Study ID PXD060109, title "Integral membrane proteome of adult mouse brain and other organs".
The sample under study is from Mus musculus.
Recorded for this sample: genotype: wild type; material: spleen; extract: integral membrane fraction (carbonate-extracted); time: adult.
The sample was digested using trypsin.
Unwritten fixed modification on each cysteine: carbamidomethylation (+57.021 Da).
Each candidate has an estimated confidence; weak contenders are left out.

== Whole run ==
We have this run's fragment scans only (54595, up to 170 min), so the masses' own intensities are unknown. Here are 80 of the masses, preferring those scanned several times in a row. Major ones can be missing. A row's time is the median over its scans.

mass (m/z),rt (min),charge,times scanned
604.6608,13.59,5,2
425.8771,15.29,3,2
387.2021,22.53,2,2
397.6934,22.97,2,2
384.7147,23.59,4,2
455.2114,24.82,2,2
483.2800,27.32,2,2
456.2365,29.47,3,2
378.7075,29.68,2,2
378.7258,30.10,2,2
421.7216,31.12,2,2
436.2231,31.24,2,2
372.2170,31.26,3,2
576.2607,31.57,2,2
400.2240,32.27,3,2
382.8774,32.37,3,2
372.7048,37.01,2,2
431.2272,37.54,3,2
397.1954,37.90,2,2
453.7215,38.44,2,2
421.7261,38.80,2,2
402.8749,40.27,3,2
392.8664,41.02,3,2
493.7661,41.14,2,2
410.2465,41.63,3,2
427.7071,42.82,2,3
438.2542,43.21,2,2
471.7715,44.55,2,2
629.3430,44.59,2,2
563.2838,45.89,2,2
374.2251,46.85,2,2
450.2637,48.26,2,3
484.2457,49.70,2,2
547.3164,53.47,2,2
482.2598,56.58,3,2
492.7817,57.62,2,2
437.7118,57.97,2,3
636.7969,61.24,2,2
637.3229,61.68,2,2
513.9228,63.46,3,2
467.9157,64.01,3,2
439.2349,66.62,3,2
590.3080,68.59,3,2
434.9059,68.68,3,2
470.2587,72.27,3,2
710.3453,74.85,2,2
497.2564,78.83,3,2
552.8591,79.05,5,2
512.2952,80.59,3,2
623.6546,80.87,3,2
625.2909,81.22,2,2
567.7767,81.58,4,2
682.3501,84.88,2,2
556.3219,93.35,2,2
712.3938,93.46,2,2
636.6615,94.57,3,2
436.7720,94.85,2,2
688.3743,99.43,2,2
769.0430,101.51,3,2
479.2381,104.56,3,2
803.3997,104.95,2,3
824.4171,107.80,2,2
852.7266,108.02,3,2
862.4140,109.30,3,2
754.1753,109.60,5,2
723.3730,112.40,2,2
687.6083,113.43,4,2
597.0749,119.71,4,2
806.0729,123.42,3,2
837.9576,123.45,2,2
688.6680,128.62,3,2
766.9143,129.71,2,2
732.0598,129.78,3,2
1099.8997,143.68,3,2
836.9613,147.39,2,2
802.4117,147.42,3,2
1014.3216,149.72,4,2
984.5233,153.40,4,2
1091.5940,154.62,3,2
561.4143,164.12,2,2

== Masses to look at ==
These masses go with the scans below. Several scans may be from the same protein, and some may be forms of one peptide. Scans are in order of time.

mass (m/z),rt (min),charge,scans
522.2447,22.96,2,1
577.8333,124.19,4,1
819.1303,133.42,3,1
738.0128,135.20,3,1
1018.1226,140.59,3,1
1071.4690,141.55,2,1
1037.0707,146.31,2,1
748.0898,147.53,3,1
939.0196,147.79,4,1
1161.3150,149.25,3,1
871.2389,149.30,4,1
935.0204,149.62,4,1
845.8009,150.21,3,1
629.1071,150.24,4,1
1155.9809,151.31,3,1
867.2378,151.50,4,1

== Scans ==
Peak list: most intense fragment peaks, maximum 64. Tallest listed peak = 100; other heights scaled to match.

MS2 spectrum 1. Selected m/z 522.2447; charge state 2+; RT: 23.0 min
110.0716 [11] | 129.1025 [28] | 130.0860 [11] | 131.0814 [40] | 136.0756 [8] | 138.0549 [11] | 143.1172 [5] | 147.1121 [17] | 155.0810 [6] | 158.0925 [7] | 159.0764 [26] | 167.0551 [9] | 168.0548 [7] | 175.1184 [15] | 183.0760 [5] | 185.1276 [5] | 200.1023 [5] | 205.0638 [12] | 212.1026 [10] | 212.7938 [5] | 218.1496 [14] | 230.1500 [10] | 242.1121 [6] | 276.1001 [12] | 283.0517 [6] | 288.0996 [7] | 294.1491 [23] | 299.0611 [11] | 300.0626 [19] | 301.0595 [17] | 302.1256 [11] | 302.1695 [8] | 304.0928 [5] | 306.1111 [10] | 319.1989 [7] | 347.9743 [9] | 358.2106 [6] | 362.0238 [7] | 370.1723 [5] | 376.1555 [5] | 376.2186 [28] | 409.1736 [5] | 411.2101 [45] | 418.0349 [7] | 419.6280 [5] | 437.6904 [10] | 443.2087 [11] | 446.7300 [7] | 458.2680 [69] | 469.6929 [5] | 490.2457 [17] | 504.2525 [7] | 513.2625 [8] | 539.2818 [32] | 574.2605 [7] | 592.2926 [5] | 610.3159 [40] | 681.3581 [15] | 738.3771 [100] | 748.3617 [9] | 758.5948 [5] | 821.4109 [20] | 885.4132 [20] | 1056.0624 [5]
Fragment annotation: 147.1121 [y1 +K] | 218.1496 [y2 +A] | 319.1989 [y3 +T] | 376.2186 [y4 +G] | 539.2818 [y5 +Y] | 610.3159 [y6 +A] | 681.3581 [y7 +A] | 738.3771 [y8 +G] | 885.4132 [y9 +M[Oxidation]] | 443.2087 [y9²⁺] | 159.0764 [b2 +SA] | 306.1111 [b3 +M[Oxidation]] | 129.1025 [y1-H2O] | 130.0860 [y1-NH3] | 302.1695 [y3-NH3] | 358.2106 [y4-H2O] | 821.4109 [y9-CH4SO] | 411.2101 [y9-CH4SO²⁺] | 242.1121 [b3-CH4SO] | 288.0996 [b3-H2O] | 370.1723 [b5-CH4SO] | 131.0814 [a2] | 490.2457 [parent-CH4SO²⁺] | 200.1023 [int GAA] | 205.0638 [int M[Oxidation]G] | 276.1001 [int AM[Oxidation]G] | 136.0756 [Y immonium]
Match: SAM[Oxidation]GAAYGTAK (confidence 99%)
From: V-type proton ATPase 16 kDa proteolipid subunit c (Atp6v0c, P63082)

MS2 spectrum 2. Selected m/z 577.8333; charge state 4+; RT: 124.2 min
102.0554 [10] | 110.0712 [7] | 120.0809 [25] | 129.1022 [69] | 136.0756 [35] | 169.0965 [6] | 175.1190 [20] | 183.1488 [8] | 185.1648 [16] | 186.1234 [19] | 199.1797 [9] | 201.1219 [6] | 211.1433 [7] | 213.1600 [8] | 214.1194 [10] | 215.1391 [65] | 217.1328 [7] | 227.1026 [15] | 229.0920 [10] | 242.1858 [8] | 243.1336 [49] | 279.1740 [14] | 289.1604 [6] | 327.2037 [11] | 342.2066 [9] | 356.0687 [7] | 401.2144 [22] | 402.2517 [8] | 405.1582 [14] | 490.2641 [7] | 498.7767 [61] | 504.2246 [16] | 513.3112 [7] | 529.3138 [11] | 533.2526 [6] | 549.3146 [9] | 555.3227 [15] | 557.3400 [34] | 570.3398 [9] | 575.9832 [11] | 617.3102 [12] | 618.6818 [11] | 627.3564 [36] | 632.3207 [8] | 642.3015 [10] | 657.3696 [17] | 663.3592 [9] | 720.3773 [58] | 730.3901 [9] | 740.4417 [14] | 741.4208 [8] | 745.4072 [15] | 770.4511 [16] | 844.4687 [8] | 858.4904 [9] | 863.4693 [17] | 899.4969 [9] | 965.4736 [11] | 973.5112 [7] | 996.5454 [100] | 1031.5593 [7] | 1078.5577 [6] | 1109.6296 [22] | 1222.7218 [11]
Fragment annotation: 175.1190 [y1 +R] | 401.2144 [y3 +PE] | 529.3138 [y4 +K] | 657.3696 [y5 +Q] | 770.4511 [y6 +I] | 899.4969 [y7 +E] | 996.5454 [y8 +P] | 498.7767 [y8²⁺] | 1109.6296 [y9 +L] | 555.3227 [y9²⁺] | 1222.7218 [y10 +I] | 741.4208 [y12²⁺ +CV] | 863.4693 [y14²⁺ +PF] | 575.9832 [y14³⁺] | 618.6818 [y15³⁺ +K] | 243.1336 [b2 +LE] | 342.2066 [b3 +V] | 490.2641 [y8-NH3²⁺] | 215.1391 [a2] | 183.1488 [int LP-CO] | 185.1648 [int VI-CO] | 211.1433 [int LP] | 213.1600 [int VI] | 227.1026 [int PE] | 242.1858 [int IK] | 405.1582 [int PFC] | 504.2246 [int PFCV] | 533.2526 [int KPFC] | 617.3102 [int PFCVI] | 102.0554 [E immonium] | 120.0809 [F immonium]
Match: LEVIKPFCVILPEIQKPER (confidence 99%)
From: Protein transport protein Sec61 subunit alpha isoform 1 (Sec61a1, P61620)

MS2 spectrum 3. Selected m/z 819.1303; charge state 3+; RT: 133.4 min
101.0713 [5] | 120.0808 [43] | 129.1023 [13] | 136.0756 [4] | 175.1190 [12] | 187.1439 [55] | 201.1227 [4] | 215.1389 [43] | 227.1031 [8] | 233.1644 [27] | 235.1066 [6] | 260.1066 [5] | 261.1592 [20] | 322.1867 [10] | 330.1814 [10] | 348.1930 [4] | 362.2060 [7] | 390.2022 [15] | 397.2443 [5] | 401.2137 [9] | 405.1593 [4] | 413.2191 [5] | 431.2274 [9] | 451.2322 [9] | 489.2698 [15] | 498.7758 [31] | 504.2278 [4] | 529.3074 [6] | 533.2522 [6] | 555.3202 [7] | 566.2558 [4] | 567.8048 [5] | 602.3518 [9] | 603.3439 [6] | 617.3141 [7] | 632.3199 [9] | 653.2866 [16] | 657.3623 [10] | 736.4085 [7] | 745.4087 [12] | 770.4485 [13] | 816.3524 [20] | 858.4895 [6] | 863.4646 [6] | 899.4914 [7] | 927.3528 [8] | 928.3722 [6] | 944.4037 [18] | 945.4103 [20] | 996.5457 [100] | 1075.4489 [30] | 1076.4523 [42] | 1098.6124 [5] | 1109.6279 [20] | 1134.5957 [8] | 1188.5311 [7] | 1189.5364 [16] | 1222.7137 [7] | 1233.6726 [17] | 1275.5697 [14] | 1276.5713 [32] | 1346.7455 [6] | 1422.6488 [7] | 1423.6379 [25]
Relative to scan 2, this peptide measures about 147.06 Da heavier. Shared peaks include that scan's y6, y7, y8, y8²⁺, y9, y9²⁺, y10 and y14²⁺. Moved by the same mass: scan 2's b2 to 390.2022 (b3 here), b3 to 489.2698 (b4 here).
Fragment annotation: 175.1190 [y1 +R] | 401.2137 [y3 +PE] | 529.3074 [y4 +K] | 657.3623 [y5 +Q] | 770.4485 [y6 +I] | 899.4914 [y7 +E] | 996.5457 [y8 +P] | 498.7758 [y8²⁺] | 1109.6279 [y9 +L] | 555.3202 [y9²⁺] | 1222.7137 [y10 +I] | 863.4646 [y14²⁺] | 261.1592 [b2 +FL] | 390.2022 [b3 +E] | 489.2698 [b4 +V] | 602.3518 [b5 +I] | 1134.5957 [b9] | 567.8048 [b9²⁺] | 1233.6726 [b10 +V] | 1346.7455 [b11 +I] | 603.3439 [y10-NH3²⁺] | 233.1644 [a2] | 362.2060 [a3] | 227.1031 [int PE] | 260.1066 [int CV] | 405.1593 [int PFC] | 504.2278 [int PFCV] | 533.2522 [int KPFC] | 617.3141 [int PFCVI] | 101.0713 [Q immonium] | 120.0808 [F immonium]
Match: FLEVIKPFCVILPEIQKPER (confidence 99%)
From: Protein transport protein Sec61 subunit alpha isoform 1 (Sec61a1, P61620)

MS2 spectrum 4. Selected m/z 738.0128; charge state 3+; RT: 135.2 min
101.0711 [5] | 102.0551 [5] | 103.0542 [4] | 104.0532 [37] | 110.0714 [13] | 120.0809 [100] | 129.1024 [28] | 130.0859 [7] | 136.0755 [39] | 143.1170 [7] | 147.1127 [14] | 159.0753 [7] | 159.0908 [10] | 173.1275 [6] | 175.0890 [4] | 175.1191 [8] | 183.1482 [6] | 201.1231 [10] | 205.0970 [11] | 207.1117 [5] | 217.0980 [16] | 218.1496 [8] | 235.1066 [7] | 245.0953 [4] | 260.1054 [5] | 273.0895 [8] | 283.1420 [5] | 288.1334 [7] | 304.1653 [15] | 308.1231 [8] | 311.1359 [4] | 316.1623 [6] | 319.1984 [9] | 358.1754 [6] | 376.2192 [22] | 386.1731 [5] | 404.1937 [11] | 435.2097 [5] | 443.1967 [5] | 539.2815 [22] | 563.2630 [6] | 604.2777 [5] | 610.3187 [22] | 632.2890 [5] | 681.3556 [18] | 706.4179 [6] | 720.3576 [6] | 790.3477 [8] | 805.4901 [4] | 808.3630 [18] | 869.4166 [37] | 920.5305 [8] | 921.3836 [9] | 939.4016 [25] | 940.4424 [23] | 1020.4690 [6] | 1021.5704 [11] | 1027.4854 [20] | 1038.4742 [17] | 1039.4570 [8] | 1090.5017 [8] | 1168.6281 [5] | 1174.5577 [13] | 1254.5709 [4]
Against scan 1, this peptide measures about 1168.54 Da heavier. The peaks in common include that scan's y1, y2, y3, y4, y5, y6 and y7.
Fragment annotation: 147.1127 [y1 +K] | 218.1496 [y2 +A] | 319.1984 [y3 +T] | 376.2192 [y4 +G] | 539.2815 [y5 +Y] | 610.3187 [y6 +A] | 681.3556 [y7 +A] | 869.4166 [y9 +MG] | 1027.4854 [y11 +SA] | 1174.5577 [y12 +F] | 205.0970 [b2 +FG] | 304.1653 [b3 +V] | 435.2097 [b4 +M] | 563.2630 [b6 +GA] | 808.3630 [b9 +SSA] | 939.4016 [b10 +M] | 1038.4742 [b11 +V] | 129.1024 [y1-H2O] | 130.0859 [y1-NH3] | 201.1231 [y2-NH3] | 632.2890 [b7-H2O] | 790.3477 [b9-H2O] | 1020.4690 [b11-H2O] | 1254.5709 [b13-H2O] | 159.0753 [int AS] | 207.1117 [int FS-CO] | 217.0980 [int FS-H2O] | 235.1066 [int FS] | 260.1054 [int MGA] | 104.0532 [M immonium] | 120.0809 [F immonium] | 136.0755 [Y immonium]
Match: FGVMGASSAMVFSAMGAAYGTAK (confidence 99%)
From: V-type proton ATPase 16 kDa proteolipid subunit c (Atp6v0c, P63082)

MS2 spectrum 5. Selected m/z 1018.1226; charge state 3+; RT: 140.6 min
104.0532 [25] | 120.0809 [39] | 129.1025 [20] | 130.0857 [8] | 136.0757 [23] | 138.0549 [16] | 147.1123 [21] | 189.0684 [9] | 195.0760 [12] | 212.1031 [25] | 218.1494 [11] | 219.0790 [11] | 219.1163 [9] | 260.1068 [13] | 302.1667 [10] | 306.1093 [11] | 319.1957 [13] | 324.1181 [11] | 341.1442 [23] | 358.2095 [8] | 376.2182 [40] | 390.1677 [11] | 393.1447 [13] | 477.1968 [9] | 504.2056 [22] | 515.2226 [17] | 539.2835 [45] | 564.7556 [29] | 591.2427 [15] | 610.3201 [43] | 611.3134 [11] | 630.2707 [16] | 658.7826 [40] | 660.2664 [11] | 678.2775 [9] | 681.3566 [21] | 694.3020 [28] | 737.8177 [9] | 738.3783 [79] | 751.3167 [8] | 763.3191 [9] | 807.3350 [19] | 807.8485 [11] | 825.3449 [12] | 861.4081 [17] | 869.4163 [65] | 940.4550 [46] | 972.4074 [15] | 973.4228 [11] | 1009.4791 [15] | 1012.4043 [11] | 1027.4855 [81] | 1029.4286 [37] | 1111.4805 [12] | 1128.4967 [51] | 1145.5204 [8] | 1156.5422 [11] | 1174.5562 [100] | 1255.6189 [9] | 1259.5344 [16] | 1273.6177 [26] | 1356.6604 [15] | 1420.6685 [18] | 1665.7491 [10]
Compared with scan 1, the neutral mass is about 2008.87 Da heavier. Recurring here: that scan's y1, y2, y3, y4, y5, y6, y7 and y8.
Fragment annotation: 147.1123 [y1 +K] | 218.1494 [y2 +A] | 319.1957 [y3 +T] | 376.2182 [y4 +G] | 539.2835 [y5 +Y] | 610.3201 [y6 +A] | 681.3566 [y7 +A] | 738.3783 [y8 +G] | 869.4163 [y9 +M] | 940.4550 [y10 +A] | 1027.4855 [y11 +S] | 1174.5562 [y12 +F] | 1273.6177 [y13 +V] | 1420.6685 [y14 +M[Oxidation]] | 1665.7491 [y17 +SSA] | 212.1031 [b2 +NP] | 341.1442 [b3 +E] | 504.2056 [b4 +Y] | 591.2427 [b5 +S] | 678.2775 [b6 +S] | 825.3449 [b7 +F] | 972.4074 [b8 +F] | 1029.4286 [b9 +G] | 1128.4967 [b10 +V] | 1259.5344 [b11 +M] | 129.1025 [y1-H2O] | 130.0857 [y1-NH3] | 302.1667 [y3-NH3] | 358.2095 [y4-H2O] | 1009.4791 [y11-H2O] | 1156.5422 [y12-H2O] | 1255.6189 [y13-H2O] | 1356.6604 [y14-CH4SO] | 195.0760 [b2-NH3] | 324.1181 [b3-NH3] | 660.2664 [b6-H2O] | 807.3350 [b7-H2O] | 1012.4043 [b9-NH3] | 1111.4805 [b10-NH3] | 189.0684 [int MG] | 219.0790 [int AM[Oxidation]] | 260.1068 [int MGA] | 306.1093 [int SAM[Oxidation]] | 390.1677 [int PEY] | 393.1447 [int SSAM[Oxidation]] | 477.1968 [int PEYS] | 104.0532 [M immonium] | 120.0809 [F immonium] | 136.0757 [Y immonium]
Match: NPEYSSFFGVMGASSAM[Oxidation]VFSAMGAAYGTAK (confidence 95%)
From: V-type proton ATPase 16 kDa proteolipid subunit c (Atp6v0c, P63082)

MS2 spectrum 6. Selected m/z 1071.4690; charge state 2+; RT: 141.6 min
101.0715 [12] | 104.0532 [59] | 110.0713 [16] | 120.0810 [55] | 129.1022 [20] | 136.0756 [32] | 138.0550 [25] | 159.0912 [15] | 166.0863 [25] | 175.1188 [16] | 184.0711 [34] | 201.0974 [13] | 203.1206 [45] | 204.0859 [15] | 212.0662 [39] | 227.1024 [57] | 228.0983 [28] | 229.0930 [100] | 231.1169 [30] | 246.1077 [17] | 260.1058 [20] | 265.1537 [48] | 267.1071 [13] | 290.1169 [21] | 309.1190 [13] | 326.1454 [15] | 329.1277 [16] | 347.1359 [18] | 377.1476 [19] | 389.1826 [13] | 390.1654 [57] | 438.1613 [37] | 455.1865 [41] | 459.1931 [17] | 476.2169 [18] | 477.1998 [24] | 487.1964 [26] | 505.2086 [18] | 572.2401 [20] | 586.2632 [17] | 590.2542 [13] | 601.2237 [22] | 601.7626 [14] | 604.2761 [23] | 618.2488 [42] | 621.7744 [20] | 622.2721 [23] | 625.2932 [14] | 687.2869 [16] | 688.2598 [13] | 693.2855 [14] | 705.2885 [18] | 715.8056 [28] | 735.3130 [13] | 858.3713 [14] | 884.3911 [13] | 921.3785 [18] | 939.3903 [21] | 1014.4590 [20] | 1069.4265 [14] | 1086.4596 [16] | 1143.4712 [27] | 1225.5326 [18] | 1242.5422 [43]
Fragment annotation: 166.0863 [y1 +F] | 265.1537 [y2 +V] | 229.0930 [b2 +NN] | 326.1454 [b3 +P] | 455.1865 [b4 +E] | 618.2488 [b5 +Y] | 705.2885 [b6 +S] | 939.3903 [b8 +SF] | 1086.4596 [b9 +F] | 1143.4712 [b10 +G] | 1242.5422 [b11 +V] | 212.0662 [b2-NH3] | 309.1190 [b3-NH3] | 438.1613 [b4-NH3] | 601.2237 [b5-NH3] | 687.2869 [b6-H2O] | 688.2598 [b6-NH3] | 921.3785 [b8-H2O] | 1069.4265 [b9-NH3] | 1225.5326 [b11-NH3] | 201.0974 [a2] | 590.2542 [a5] | 203.1206 [int VM-CO] | 227.1024 [int PE] | 228.0983 [int ASS-H2O] | 231.1169 [int VM] | 246.1077 [int ASS] | 260.1058 [int MGA] | 290.1169 [int SAM] | 347.1359 [int MGAS] | 377.1476 [int SSAM] | 389.1826 [int SAMV] | 390.1654 [int PEY] | 477.1998 [int PEYS] | 104.0532 [M immonium] | 120.0810 [F immonium] | 136.0756 [Y immonium]
Match: NNPEYSSFFGVMGASSAMVF (confidence 99%)
From: V-type proton ATPase 16 kDa proteolipid subunit c (Atp6v0c, P63082)

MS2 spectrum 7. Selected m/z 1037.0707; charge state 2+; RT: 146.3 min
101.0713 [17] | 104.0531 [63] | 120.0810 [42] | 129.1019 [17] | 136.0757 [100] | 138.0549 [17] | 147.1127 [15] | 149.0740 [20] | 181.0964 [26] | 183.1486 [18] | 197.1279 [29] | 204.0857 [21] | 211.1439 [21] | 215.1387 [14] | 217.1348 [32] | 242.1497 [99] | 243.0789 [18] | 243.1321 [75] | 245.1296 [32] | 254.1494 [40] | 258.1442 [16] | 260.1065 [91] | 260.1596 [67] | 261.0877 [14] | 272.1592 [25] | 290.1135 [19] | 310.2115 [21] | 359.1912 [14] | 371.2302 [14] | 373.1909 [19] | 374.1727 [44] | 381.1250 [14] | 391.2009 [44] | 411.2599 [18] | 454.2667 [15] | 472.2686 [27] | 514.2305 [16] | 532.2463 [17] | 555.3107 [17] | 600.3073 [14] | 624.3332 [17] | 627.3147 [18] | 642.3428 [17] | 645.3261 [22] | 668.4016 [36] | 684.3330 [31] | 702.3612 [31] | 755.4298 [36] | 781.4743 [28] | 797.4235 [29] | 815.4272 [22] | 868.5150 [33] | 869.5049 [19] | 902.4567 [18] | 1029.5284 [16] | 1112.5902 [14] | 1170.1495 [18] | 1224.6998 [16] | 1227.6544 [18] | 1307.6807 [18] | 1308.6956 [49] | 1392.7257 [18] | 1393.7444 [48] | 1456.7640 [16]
Fragment annotation: 260.1596 [y2 +QL] | 391.2009 [y3 +M] | 272.1592 [b3 +GTL] | 532.2463 [b5 +ME] | 645.3261 [b6 +L] | 702.3612 [b7 +G] | 815.4272 [b8 +I] | 902.4567 [b9 +S] | 1112.5902 [b11 +PI] | 1456.7640 [b15] | 242.1497 [y2-H2O] | 243.1321 [y2-NH3] | 373.1909 [y3-H2O] | 374.1727 [y3-NH3] | 254.1494 [b3-H2O] | 514.2305 [b5-H2O] | 627.3147 [b6-H2O] | 684.3330 [b7-H2O] | 797.4235 [b8-H2O] | 258.1442 [int GIS] | 310.2115 [int PIV] | 359.1912 [int TSGL] | 371.2302 [int LGIS] | 411.2599 [int ISPI] | 555.3107 [int PIVTSG] | 101.0713 [Q immonium] | 104.0531 [M immonium]
Match: GTLMELGISPIVTSGLIMQL (confidence 99%)
From: Protein transport protein Sec61 subunit alpha isoform 1 (Sec61a1, P61620) (or a close relative)

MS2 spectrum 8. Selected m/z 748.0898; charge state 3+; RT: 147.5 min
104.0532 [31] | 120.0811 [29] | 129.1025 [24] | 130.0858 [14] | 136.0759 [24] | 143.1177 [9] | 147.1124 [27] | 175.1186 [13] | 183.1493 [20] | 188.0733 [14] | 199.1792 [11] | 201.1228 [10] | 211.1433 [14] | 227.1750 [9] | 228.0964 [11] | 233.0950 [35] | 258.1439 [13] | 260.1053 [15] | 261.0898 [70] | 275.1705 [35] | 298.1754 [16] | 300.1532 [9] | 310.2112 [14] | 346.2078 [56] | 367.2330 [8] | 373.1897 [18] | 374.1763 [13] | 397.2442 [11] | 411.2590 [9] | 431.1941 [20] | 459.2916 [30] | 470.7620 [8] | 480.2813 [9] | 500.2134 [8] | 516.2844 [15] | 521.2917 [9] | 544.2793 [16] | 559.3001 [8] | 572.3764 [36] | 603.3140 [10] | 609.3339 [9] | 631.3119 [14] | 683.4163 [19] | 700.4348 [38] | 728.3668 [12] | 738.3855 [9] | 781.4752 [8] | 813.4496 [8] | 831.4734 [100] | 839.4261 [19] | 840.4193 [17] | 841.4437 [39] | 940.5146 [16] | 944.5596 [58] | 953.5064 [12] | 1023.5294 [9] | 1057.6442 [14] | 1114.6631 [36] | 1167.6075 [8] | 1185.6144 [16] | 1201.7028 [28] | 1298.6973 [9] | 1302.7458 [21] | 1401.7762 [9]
Fragment annotation: 147.1124 [y1 +K] | 275.1705 [y3 +GA] | 346.2078 [y4 +A] | 459.2916 [y5 +L] | 572.3764 [y6 +L] | 700.4348 [y7 +Q] | 831.4734 [y8 +M] | 944.5596 [y9 +I] | 1057.6442 [y10 +L] | 1114.6631 [y11 +G] | 1201.7028 [y12 +S] | 1302.7458 [y13 +T] | 261.0898 [b2 +ME] | 374.1763 [b3 +L] | 431.1941 [b4 +G] | 544.2793 [b5 +I] | 631.3119 [b6 +S] | 728.3668 [b7 +P] | 841.4437 [b8 +I] | 940.5146 [b9 +V] | 1185.6144 [b12 +TSG] | 1298.6973 [b13 +L] | 129.1025 [y1-H2O] | 130.0858 [y1-NH3] | 201.1228 [y2-NH3] | 258.1439 [y3-NH3] | 1167.6075 [b12-H2O] | 233.0950 [a2] | 516.2844 [a5] | 603.3140 [a6] | 813.4496 [a8] | 183.1493 [int PI-CO] | 199.1792 [int LI-CO] | 211.1433 [int PI] | 227.1750 [int LI] | 260.1053 [int MQ] | 298.1754 [int ISP] | 300.1532 [int ELG] | 310.2112 [int PIV] | 373.1897 [int IMQ] | 397.2442 [int SPIV] | 411.2590 [int ISPI] | 104.0532 [M immonium]
Match: MELGISPIVTSGLIMQLLAGAK (confidence 99%)
From: Protein transport protein Sec61 subunit alpha isoform 1 (Sec61a1, P61620) (or a close relative)

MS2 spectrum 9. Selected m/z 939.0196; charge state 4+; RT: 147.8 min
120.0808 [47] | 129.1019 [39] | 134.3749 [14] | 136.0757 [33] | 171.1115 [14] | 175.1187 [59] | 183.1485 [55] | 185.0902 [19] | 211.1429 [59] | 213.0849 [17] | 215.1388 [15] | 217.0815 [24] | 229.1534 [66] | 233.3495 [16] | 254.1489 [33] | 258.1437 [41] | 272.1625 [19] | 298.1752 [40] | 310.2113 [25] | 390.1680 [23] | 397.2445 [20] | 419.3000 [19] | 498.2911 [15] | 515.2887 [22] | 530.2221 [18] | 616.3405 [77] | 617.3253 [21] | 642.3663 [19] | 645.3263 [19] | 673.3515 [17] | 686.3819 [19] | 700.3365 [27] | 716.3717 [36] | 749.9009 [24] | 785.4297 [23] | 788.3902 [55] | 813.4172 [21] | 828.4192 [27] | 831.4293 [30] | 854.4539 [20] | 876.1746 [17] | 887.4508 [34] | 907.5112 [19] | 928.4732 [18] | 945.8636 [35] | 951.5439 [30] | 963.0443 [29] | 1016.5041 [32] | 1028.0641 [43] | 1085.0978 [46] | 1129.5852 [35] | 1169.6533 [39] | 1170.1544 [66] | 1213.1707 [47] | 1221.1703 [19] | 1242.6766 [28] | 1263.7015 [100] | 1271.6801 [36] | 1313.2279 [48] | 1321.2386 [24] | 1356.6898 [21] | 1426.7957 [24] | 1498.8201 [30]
Fragment annotation: 175.1187 [y1 +R] | 515.2887 [y4 +PKD] | 616.3405 [y5 +T] | 788.3902 [y7 +GD] | 887.4508 [y8 +V] | 1016.5041 [y9 +E] | 1129.5852 [y10 +I] | 1242.6766 [y11 +I] | 1498.8201 [y14 +GAK] | 749.9009 [y14²⁺] | 785.4297 [y15²⁺ +A] | 1028.0641 [y19²⁺] | 1169.6533 [y22²⁺ +GLI] | 1213.1707 [y23²⁺ +S] | 1263.7015 [y24²⁺ +T] | 1313.2279 [y25²⁺ +V] | 945.8636 [y27³⁺ +PI] | 272.1625 [b3 +GTL] | 831.4293 [b8] | 254.1489 [b3-H2O] | 530.2221 [b5-H2O] | 700.3365 [b7-H2O] | 813.4172 [b8-H2O] | 171.1115 [int LG] | 183.1485 [int PI-CO] | 185.0902 [int SP] | 211.1429 [int PI] | 215.1388 [int TL] | 217.0815 [int DT] | 258.1437 [int GIS] | 298.1752 [int ISP] | 310.2113 [int PIV] | 390.1680 [int LM[Oxidation]E] | 397.2445 [int SPIV] | 498.2911 [int PIVTS] | 1170.1544 [y22²⁺ isotope]
Match: GTLM[Oxidation]ELGISPIVTSGLIMQLLAGAKIIEVGDTPKDR (confidence 99%)
From: Protein transport protein Sec61 subunit alpha isoform 1 (Sec61a1, P61620) (or a close relative)

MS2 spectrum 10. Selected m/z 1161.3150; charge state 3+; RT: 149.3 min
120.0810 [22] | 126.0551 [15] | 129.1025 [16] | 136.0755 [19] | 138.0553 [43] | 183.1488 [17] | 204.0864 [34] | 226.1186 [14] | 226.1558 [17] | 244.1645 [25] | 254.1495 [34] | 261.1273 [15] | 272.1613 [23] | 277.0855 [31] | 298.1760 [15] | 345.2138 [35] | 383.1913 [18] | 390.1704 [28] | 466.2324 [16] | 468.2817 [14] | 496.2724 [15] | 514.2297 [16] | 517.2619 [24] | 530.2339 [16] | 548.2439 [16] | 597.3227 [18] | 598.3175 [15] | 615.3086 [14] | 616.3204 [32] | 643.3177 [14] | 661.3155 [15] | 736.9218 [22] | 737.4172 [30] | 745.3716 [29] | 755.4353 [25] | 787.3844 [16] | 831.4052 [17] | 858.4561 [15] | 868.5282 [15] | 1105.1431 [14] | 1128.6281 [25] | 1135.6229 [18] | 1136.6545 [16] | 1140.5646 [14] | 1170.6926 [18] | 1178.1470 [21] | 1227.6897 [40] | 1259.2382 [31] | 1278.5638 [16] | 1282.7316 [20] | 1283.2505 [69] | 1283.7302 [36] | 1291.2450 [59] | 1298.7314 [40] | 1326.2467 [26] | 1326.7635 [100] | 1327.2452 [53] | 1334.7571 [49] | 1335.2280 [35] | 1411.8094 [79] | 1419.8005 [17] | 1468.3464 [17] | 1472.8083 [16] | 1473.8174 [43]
Relative to scan 9, the neutral mass is about 271.13 Da lighter. The peaks in common include that scan's b3. Moved by the same mass: scan 9's y4 to 244.1645 (y2 here), y5 to 345.2138 (y3 here), y7 to 517.2619 (y5 here), y8 to 616.3204 (y6 here), y9 to 745.3716 (y7 here).
Fragment annotation: 244.1645 [y2 +PK] | 345.2138 [y3 +T] | 517.2619 [y5 +GD] | 616.3204 [y6 +V] | 745.3716 [y7 +E] | 858.4561 [y8 +I] | 1170.6926 [y11 +AKI] | 1298.7314 [y13 +AG] | 1411.8094 [y14 +L] | 1282.7316 [y25²⁺] | 1326.2467 [y26²⁺ +S] | 272.1613 [b3 +GTL] | 548.2439 [b5 +M[Oxidation]E] | 661.3155 [b6 +L] | 1227.6897 [b12] | 129.1025 [y1-H2O] | 226.1558 [y2-H2O] | 598.3175 [y6-H2O] | 254.1495 [b3-H2O] | 530.2339 [b5-H2O] | 597.3227 [b6-CH4SO] | 643.3177 [b6-H2O] | 298.1760 [int ISP] | 390.1704 [int LM[Oxidation]E]
Match: GTLM[Oxidation]ELGISPIVTSGLIMQLLAGAKIIEVGDTPK (confidence 90%)
From: Protein transport protein Sec61 subunit alpha isoform 1 (Sec61a1, P61620) (or a close relative)

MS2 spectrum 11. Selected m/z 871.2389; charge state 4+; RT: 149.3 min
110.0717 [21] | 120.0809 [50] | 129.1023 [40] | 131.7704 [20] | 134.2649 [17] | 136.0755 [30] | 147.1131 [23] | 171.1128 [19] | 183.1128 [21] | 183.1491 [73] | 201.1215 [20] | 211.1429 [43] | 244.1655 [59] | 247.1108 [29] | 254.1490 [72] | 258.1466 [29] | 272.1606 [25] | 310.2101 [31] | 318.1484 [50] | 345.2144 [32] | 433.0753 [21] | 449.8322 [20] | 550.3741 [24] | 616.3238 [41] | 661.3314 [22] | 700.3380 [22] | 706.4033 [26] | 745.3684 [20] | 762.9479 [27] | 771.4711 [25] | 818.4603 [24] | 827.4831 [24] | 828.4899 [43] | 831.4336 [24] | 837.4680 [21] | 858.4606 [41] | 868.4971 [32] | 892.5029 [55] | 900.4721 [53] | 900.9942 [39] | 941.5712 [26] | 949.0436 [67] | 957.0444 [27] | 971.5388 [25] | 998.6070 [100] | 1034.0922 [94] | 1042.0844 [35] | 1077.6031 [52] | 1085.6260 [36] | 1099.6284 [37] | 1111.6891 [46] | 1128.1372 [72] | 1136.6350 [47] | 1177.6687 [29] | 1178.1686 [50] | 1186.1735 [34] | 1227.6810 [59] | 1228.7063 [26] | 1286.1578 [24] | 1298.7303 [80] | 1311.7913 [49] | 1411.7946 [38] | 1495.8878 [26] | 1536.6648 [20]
The same neutral mass as scan 10, in a different charge state and at about the same time. Recurring here: scan 10's b12, y2, y3, y6, y7, y8, y13 and y14.
Fragment annotation: 147.1131 [y1 +K] | 244.1655 [y2 +P] | 345.2144 [y3 +T] | 616.3238 [y6 +VGD] | 745.3684 [y7 +E] | 858.4606 [y8 +I] | 971.5388 [y9 +I] | 1099.6284 [y10 +K] | 1298.7303 [y13 +AGA] | 1411.7946 [y14 +L] | 706.4033 [y14²⁺] | 762.9479 [y15²⁺ +L] | 892.5029 [y17²⁺ +MQ] | 949.0436 [y18²⁺ +I] | 1034.0922 [y20²⁺ +GL] | 1077.6031 [y21²⁺ +S] | 1128.1372 [y22²⁺ +T] | 1177.6687 [y23²⁺ +V] | 272.1606 [b3 +GTL] | 661.3314 [b6 +M[Oxidation]EL] | 831.4336 [b8 +GI] | 1227.6810 [b12] | 129.1023 [y1-H2O] | 818.4603 [y16-NH3²⁺] | 254.1490 [b3-H2O] | 700.3380 [b7-H2O] | 171.1128 [int LG] | 183.1128 [int IS-H2O] | 183.1491 [int PI-CO] | 201.1215 [int IS] | 211.1429 [int PI] | 258.1466 [int GIS] | 310.2101 [int PIV] | 1178.1686 [y23²⁺ isotope]
Match: GTLM[Oxidation]ELGISPIVTSGLIMQLLAGAKIIEVGDTPK (confidence 99%)
From: Protein transport protein Sec61 subunit alpha isoform 1 (Sec61a1, P61620) (or a close relative)
Apparently also in the isolation window: M[Oxidation]VALSLLGIGLALLGER (2+), giving 247.1108 [b2] | 318.1484 [b3] | 771.4711 [y7] | 828.4899 [y8] | 941.5712 [y9] | 1111.6891 [y11] | 1311.7913 [y13]

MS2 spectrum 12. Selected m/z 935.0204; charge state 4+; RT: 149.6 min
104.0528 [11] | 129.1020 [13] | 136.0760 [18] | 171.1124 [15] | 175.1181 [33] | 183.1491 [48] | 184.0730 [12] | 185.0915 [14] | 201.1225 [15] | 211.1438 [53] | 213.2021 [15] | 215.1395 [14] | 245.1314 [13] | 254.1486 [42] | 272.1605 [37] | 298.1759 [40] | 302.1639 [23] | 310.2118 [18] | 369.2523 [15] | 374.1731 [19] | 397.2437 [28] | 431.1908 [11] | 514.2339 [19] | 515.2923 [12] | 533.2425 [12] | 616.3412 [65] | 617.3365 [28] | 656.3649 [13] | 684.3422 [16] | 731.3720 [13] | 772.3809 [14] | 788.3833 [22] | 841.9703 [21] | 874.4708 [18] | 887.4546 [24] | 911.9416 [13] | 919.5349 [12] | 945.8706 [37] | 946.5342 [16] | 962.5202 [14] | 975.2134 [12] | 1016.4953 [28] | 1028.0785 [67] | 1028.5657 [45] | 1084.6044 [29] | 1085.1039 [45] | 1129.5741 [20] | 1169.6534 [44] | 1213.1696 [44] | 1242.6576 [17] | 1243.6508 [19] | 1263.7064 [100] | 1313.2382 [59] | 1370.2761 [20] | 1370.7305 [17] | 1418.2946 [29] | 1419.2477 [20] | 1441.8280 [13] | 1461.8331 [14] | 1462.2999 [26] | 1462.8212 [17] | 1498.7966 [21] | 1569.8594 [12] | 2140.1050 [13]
Against scan 9, this peptide measures about 16.00 Da lighter. Recurring here: that scan's y11, y14, y19²⁺, y22²⁺, y23²⁺, y24²⁺, y25²⁺ and y27³⁺.
Fragment annotation: 175.1181 [y1 +R] | 515.2923 [y4 +PKD] | 616.3412 [y5 +T] | 731.3720 [y6 +D] | 788.3833 [y7 +G] | 887.4546 [y8 +V] | 1016.4953 [y9 +E] | 1129.5741 [y10 +I] | 1242.6576 [y11 +I] | 1441.8280 [y13 +AK] | 1498.7966 [y14 +G] | 841.9703 [y16²⁺ +LA] | 1028.0785 [y19²⁺ +MQL] | 1084.6044 [y20²⁺ +I] | 1169.6534 [y22²⁺ +GL] | 1213.1696 [y23²⁺ +S] | 1263.7064 [y24²⁺ +T] | 1313.2382 [y25²⁺ +V] | 1418.2946 [y27²⁺ +PI] | 945.8706 [y27³⁺] | 1461.8331 [y28²⁺ +S] | 272.1605 [b3 +GTL] | 1569.8594 [b16] | 254.1486 [b3-H2O] | 514.2339 [b5-H2O] | 684.3422 [b7-H2O] | 171.1124 [int LG] | 183.1491 [int PI-CO] | 185.0915 [int SP] | 201.1225 [int IS] | 211.1438 [int PI] | 215.1395 [int TL] | 245.1314 [int LM] | 298.1759 [int ISP] | 310.2118 [int PIV] | 374.1731 [int LME] | 397.2437 [int SPIV] | 431.1908 [int MELG] | 104.0528 [M immonium] | 1085.1039 [y20²⁺ isotope] | 1243.6508 [y11 isotope]
Match: GTLMELGISPIVTSGLIMQLLAGAKIIEVGDTPKDR (confidence 99%)
From: Protein transport protein Sec61 subunit alpha isoform 1 (Sec61a1, P61620) (or a close relative)

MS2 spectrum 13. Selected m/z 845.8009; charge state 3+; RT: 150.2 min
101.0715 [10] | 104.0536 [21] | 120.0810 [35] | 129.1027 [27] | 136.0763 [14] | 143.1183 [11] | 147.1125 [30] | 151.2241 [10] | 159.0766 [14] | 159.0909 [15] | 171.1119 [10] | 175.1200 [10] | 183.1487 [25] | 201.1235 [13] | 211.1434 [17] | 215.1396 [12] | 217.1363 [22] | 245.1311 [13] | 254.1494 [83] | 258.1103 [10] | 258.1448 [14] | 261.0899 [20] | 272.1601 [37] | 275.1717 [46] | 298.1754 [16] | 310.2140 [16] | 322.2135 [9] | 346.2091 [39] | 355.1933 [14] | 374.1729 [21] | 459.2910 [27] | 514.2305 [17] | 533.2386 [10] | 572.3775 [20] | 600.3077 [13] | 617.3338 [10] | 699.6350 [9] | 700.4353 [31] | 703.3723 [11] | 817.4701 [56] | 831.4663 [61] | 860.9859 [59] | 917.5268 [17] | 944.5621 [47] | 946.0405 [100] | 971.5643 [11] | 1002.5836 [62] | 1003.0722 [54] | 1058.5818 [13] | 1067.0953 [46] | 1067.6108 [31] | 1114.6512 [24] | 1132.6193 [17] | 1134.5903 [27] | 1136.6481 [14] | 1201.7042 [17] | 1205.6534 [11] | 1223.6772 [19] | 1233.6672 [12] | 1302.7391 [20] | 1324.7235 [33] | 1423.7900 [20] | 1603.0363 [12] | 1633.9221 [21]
Fragment annotation: -
Match: no reliable match

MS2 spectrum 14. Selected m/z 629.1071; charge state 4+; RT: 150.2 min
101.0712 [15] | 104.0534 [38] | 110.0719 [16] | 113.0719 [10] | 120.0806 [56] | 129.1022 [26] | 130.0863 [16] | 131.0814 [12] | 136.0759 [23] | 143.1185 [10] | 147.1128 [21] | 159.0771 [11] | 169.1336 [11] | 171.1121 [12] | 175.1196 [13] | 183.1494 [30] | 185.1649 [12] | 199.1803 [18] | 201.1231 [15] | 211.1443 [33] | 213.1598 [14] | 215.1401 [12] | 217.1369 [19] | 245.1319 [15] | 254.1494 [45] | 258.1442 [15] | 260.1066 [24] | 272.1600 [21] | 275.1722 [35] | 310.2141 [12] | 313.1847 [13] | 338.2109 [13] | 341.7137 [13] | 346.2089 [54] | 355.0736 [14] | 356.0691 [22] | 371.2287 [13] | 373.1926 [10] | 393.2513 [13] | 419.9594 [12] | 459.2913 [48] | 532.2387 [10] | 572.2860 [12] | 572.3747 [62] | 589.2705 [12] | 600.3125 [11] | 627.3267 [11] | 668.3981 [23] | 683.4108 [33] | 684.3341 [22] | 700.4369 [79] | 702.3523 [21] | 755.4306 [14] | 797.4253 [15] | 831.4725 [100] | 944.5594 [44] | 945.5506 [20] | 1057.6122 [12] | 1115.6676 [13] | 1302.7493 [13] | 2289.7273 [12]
Relative to scan 8, the neutral mass is about 271.15 Da heavier. The peaks in common include scan 8's y3, y4, y5, y6, y7, y8, y9 and y13. Shifted by that mass: that scan's b2 to 532.2387 (b5 here), b4 to 702.3523 (b7 here).
Fragment annotation: 147.1128 [y1 +K] | 275.1722 [y3 +GA] | 346.2089 [y4 +A] | 459.2913 [y5 +L] | 572.3747 [y6 +L] | 700.4369 [y7 +Q] | 831.4725 [y8 +M] | 944.5594 [y9 +I] | 1302.7493 [y13] | 159.0771 [b2 +GT] | 272.1600 [b3 +L] | 532.2387 [b5 +ME] | 702.3523 [b7 +LG] | 129.1022 [y1-H2O] | 130.0863 [y1-NH3] | 201.1231 [y2-NH3] | 258.1442 [y3-NH3] | 683.4108 [y7-NH3] | 254.1494 [b3-H2O] | 627.3267 [b6-H2O] | 684.3341 [b7-H2O] | 797.4253 [b8-H2O] | 131.0814 [a2] | 143.1185 [int LG-CO] | 171.1121 [int LG] | 183.1494 [int PI-CO] | 185.1649 [int IV-CO] | 211.1443 [int PI] | 213.1598 [int IV] | 215.1401 [int TL] | 217.1369 [int LM-CO] | 245.1319 [int LM] | 260.1066 [int MQ] | 310.2141 [int PIV] | 313.1847 [int LAGA] | 371.2287 [int LGIS] | 373.1926 [int IMQ] | 101.0712 [Q immonium] | 104.0534 [M immonium]
Match: GTLMELGISPIVTSGLIMQLLAGAK (confidence 99%)
From: Protein transport protein Sec61 subunit alpha isoform 1 (Sec61a1, P61620) (or a close relative)

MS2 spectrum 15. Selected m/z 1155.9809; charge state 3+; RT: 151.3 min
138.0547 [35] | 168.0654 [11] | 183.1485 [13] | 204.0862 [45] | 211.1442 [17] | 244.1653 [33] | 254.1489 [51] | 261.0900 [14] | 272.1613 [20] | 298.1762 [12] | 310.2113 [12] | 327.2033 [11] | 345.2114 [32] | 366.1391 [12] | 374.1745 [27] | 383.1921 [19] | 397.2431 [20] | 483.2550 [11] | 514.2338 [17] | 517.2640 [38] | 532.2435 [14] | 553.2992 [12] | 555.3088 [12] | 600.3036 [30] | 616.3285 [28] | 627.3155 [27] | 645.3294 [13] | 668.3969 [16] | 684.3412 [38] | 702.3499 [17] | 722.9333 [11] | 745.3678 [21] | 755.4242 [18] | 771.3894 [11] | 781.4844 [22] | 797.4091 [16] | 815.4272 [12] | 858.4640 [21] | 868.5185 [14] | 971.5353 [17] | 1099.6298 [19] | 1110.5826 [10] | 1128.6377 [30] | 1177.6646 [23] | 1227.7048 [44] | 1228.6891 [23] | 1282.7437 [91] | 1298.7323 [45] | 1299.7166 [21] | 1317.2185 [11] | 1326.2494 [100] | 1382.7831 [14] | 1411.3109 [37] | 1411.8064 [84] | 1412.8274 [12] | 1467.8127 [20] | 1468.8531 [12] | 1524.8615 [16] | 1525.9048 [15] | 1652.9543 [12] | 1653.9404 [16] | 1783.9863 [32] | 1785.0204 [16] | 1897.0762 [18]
Compared with scan 10, this peptide measures about 16.00 Da lighter. Recurring here: that scan's y5, y6, y7, y8, y13, y14, y25²⁺ and y26²⁺. Moved by the same mass: scan 10's b5 to 532.2435.
Fragment annotation: 244.1653 [y2 +PK] | 345.2114 [y3 +T] | 517.2640 [y5 +GD] | 616.3285 [y6 +V] | 745.3678 [y7 +E] | 858.4640 [y8 +I] | 971.5353 [y9 +I] | 1099.6298 [y10 +K] | 1227.7048 [y12 +GA] | 1298.7323 [y13 +A] | 1411.8064 [y14 +L] | 1652.9543 [y16 +QL] | 1783.9863 [y17 +M] | 1897.0762 [y18 +I] | 1177.6646 [y23²⁺] | 1282.7437 [y25²⁺ +PI] | 1326.2494 [y26²⁺ +S] | 1382.7831 [y27²⁺ +I] | 1411.3109 [y28²⁺ +G] | 272.1613 [b3 +GTL] | 532.2435 [b5 +ME] | 645.3294 [b6 +L] | 702.3499 [b7 +G] | 815.4272 [b8 +I] | 327.2033 [y3-H2O] | 254.1489 [b3-H2O] | 514.2338 [b5-H2O] | 627.3155 [b6-H2O] | 684.3412 [b7-H2O] | 797.4091 [b8-H2O] | 183.1485 [int PI-CO] | 211.1442 [int PI] | 261.0900 [int ME] | 298.1762 [int ISP] | 310.2113 [int PIV] | 374.1745 [int LME] | 397.2431 [int SPIV] | 555.3088 [int PIVTSG]
Match: GTLMELGISPIVTSGLIMQLLAGAKIIEVGDTPK (confidence 99%)
From: Protein transport protein Sec61 subunit alpha isoform 1 (Sec61a1, P61620) (or a close relative)

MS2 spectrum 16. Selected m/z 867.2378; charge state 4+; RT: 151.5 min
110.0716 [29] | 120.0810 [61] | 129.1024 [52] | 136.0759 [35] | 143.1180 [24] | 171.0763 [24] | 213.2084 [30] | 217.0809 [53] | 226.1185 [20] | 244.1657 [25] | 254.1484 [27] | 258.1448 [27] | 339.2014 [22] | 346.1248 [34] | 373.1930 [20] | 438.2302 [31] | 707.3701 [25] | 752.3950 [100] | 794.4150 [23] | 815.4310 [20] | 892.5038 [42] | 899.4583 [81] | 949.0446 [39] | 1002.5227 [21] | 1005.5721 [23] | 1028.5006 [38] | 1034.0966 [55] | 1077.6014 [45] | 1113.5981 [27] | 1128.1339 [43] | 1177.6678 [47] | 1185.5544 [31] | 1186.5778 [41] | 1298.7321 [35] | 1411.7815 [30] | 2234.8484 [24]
The same neutral mass as scan 15, at another charge and at about the same time. Recurring here: scan 15's b8, y2, y13 and y23²⁺.
Fragment annotation: 244.1657 [y2 +PK] | 373.1930 [y7²⁺] | 1298.7321 [y13] | 892.5038 [y17²⁺] | 949.0446 [y18²⁺ +I] | 1005.5721 [y19²⁺ +L] | 1034.0966 [y20²⁺ +G] | 1077.6014 [y21²⁺ +S] | 1128.1339 [y22²⁺ +T] | 1177.6678 [y23²⁺ +V] | 815.4310 [b8] | 129.1024 [y1-H2O] | 254.1484 [b3-H2O] | 258.1448 [int GIS]
Match: GTLMELGISPIVTSGLIMQLLAGAKIIEVGDTPK (confidence 90%)
From: Protein transport protein Sec61 subunit alpha isoform 1 (Sec61a1, P61620) (or a close relative)

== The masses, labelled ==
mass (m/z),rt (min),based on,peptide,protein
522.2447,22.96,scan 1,SAM[Oxidation]GAAYGTAK,Atp6v0c
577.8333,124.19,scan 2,LEVIKPFCVILPEIQKPER,Sec61a1
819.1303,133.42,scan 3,FLEVIKPFCVILPEIQKPER,Sec61a1
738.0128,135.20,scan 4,FGVMGASSAMVFSAMGAAYGTAK,Atp6v0c
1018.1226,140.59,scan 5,NPEYSSFFGVMGASSAM[Oxidation]VFSAMGAAYGTAK,Atp6v0c
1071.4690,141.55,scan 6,NNPEYSSFFGVMGASSAMVF,Atp6v0c
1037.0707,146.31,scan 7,GTLMELGISPIVTSGLIMQL,Sec61a1 (or a close relative)
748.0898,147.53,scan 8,MELGISPIVTSGLIMQLLAGAK,Sec61a1 (or a close relative)
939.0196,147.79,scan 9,GTLM[Oxidation]ELGISPIVTSGLIMQLLAGAKIIEVGDTPKDR,Sec61a1 (or a close relative)
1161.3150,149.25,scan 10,GTLM[Oxidation]ELGISPIVTSGLIMQLLAGAKIIEVGDTPK,Sec61a1 (or a close relative)
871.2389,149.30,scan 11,GTLM[Oxidation]ELGISPIVTSGLIMQLLAGAKIIEVGDTPK,Sec61a1 (or a close relative)
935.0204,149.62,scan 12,GTLMELGISPIVTSGLIMQLLAGAKIIEVGDTPKDR,Sec61a1 (or a close relative)
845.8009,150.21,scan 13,unknown,-
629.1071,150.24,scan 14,GTLMELGISPIVTSGLIMQLLAGAK,Sec61a1 (or a close relative)
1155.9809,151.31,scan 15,GTLMELGISPIVTSGLIMQLLAGAKIIEVGDTPK,Sec61a1 (or a close relative)
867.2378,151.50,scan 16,GTLMELGISPIVTSGLIMQLLAGAKIIEVGDTPK,Sec61a1 (or a close relative)

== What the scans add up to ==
- Scans 1, 4, 5 and 6: 4 peptides of V-type proton ATPase 16 kDa proteolipid subunit c (Atp6v0c, P63082). These scans cover residues 6-36 of its 155 residues.
- Scans 2, 3, 7, 8, 9, 10, 11, 12, 14, 15 and 16: 7 peptides of Protein transport protein Sec61 subunit alpha isoform 1 (Sec61a1, P61620). These scans cover residues 5-24 and 74-109 of its 476 residues. 5 of the peptides could also come from a close relative.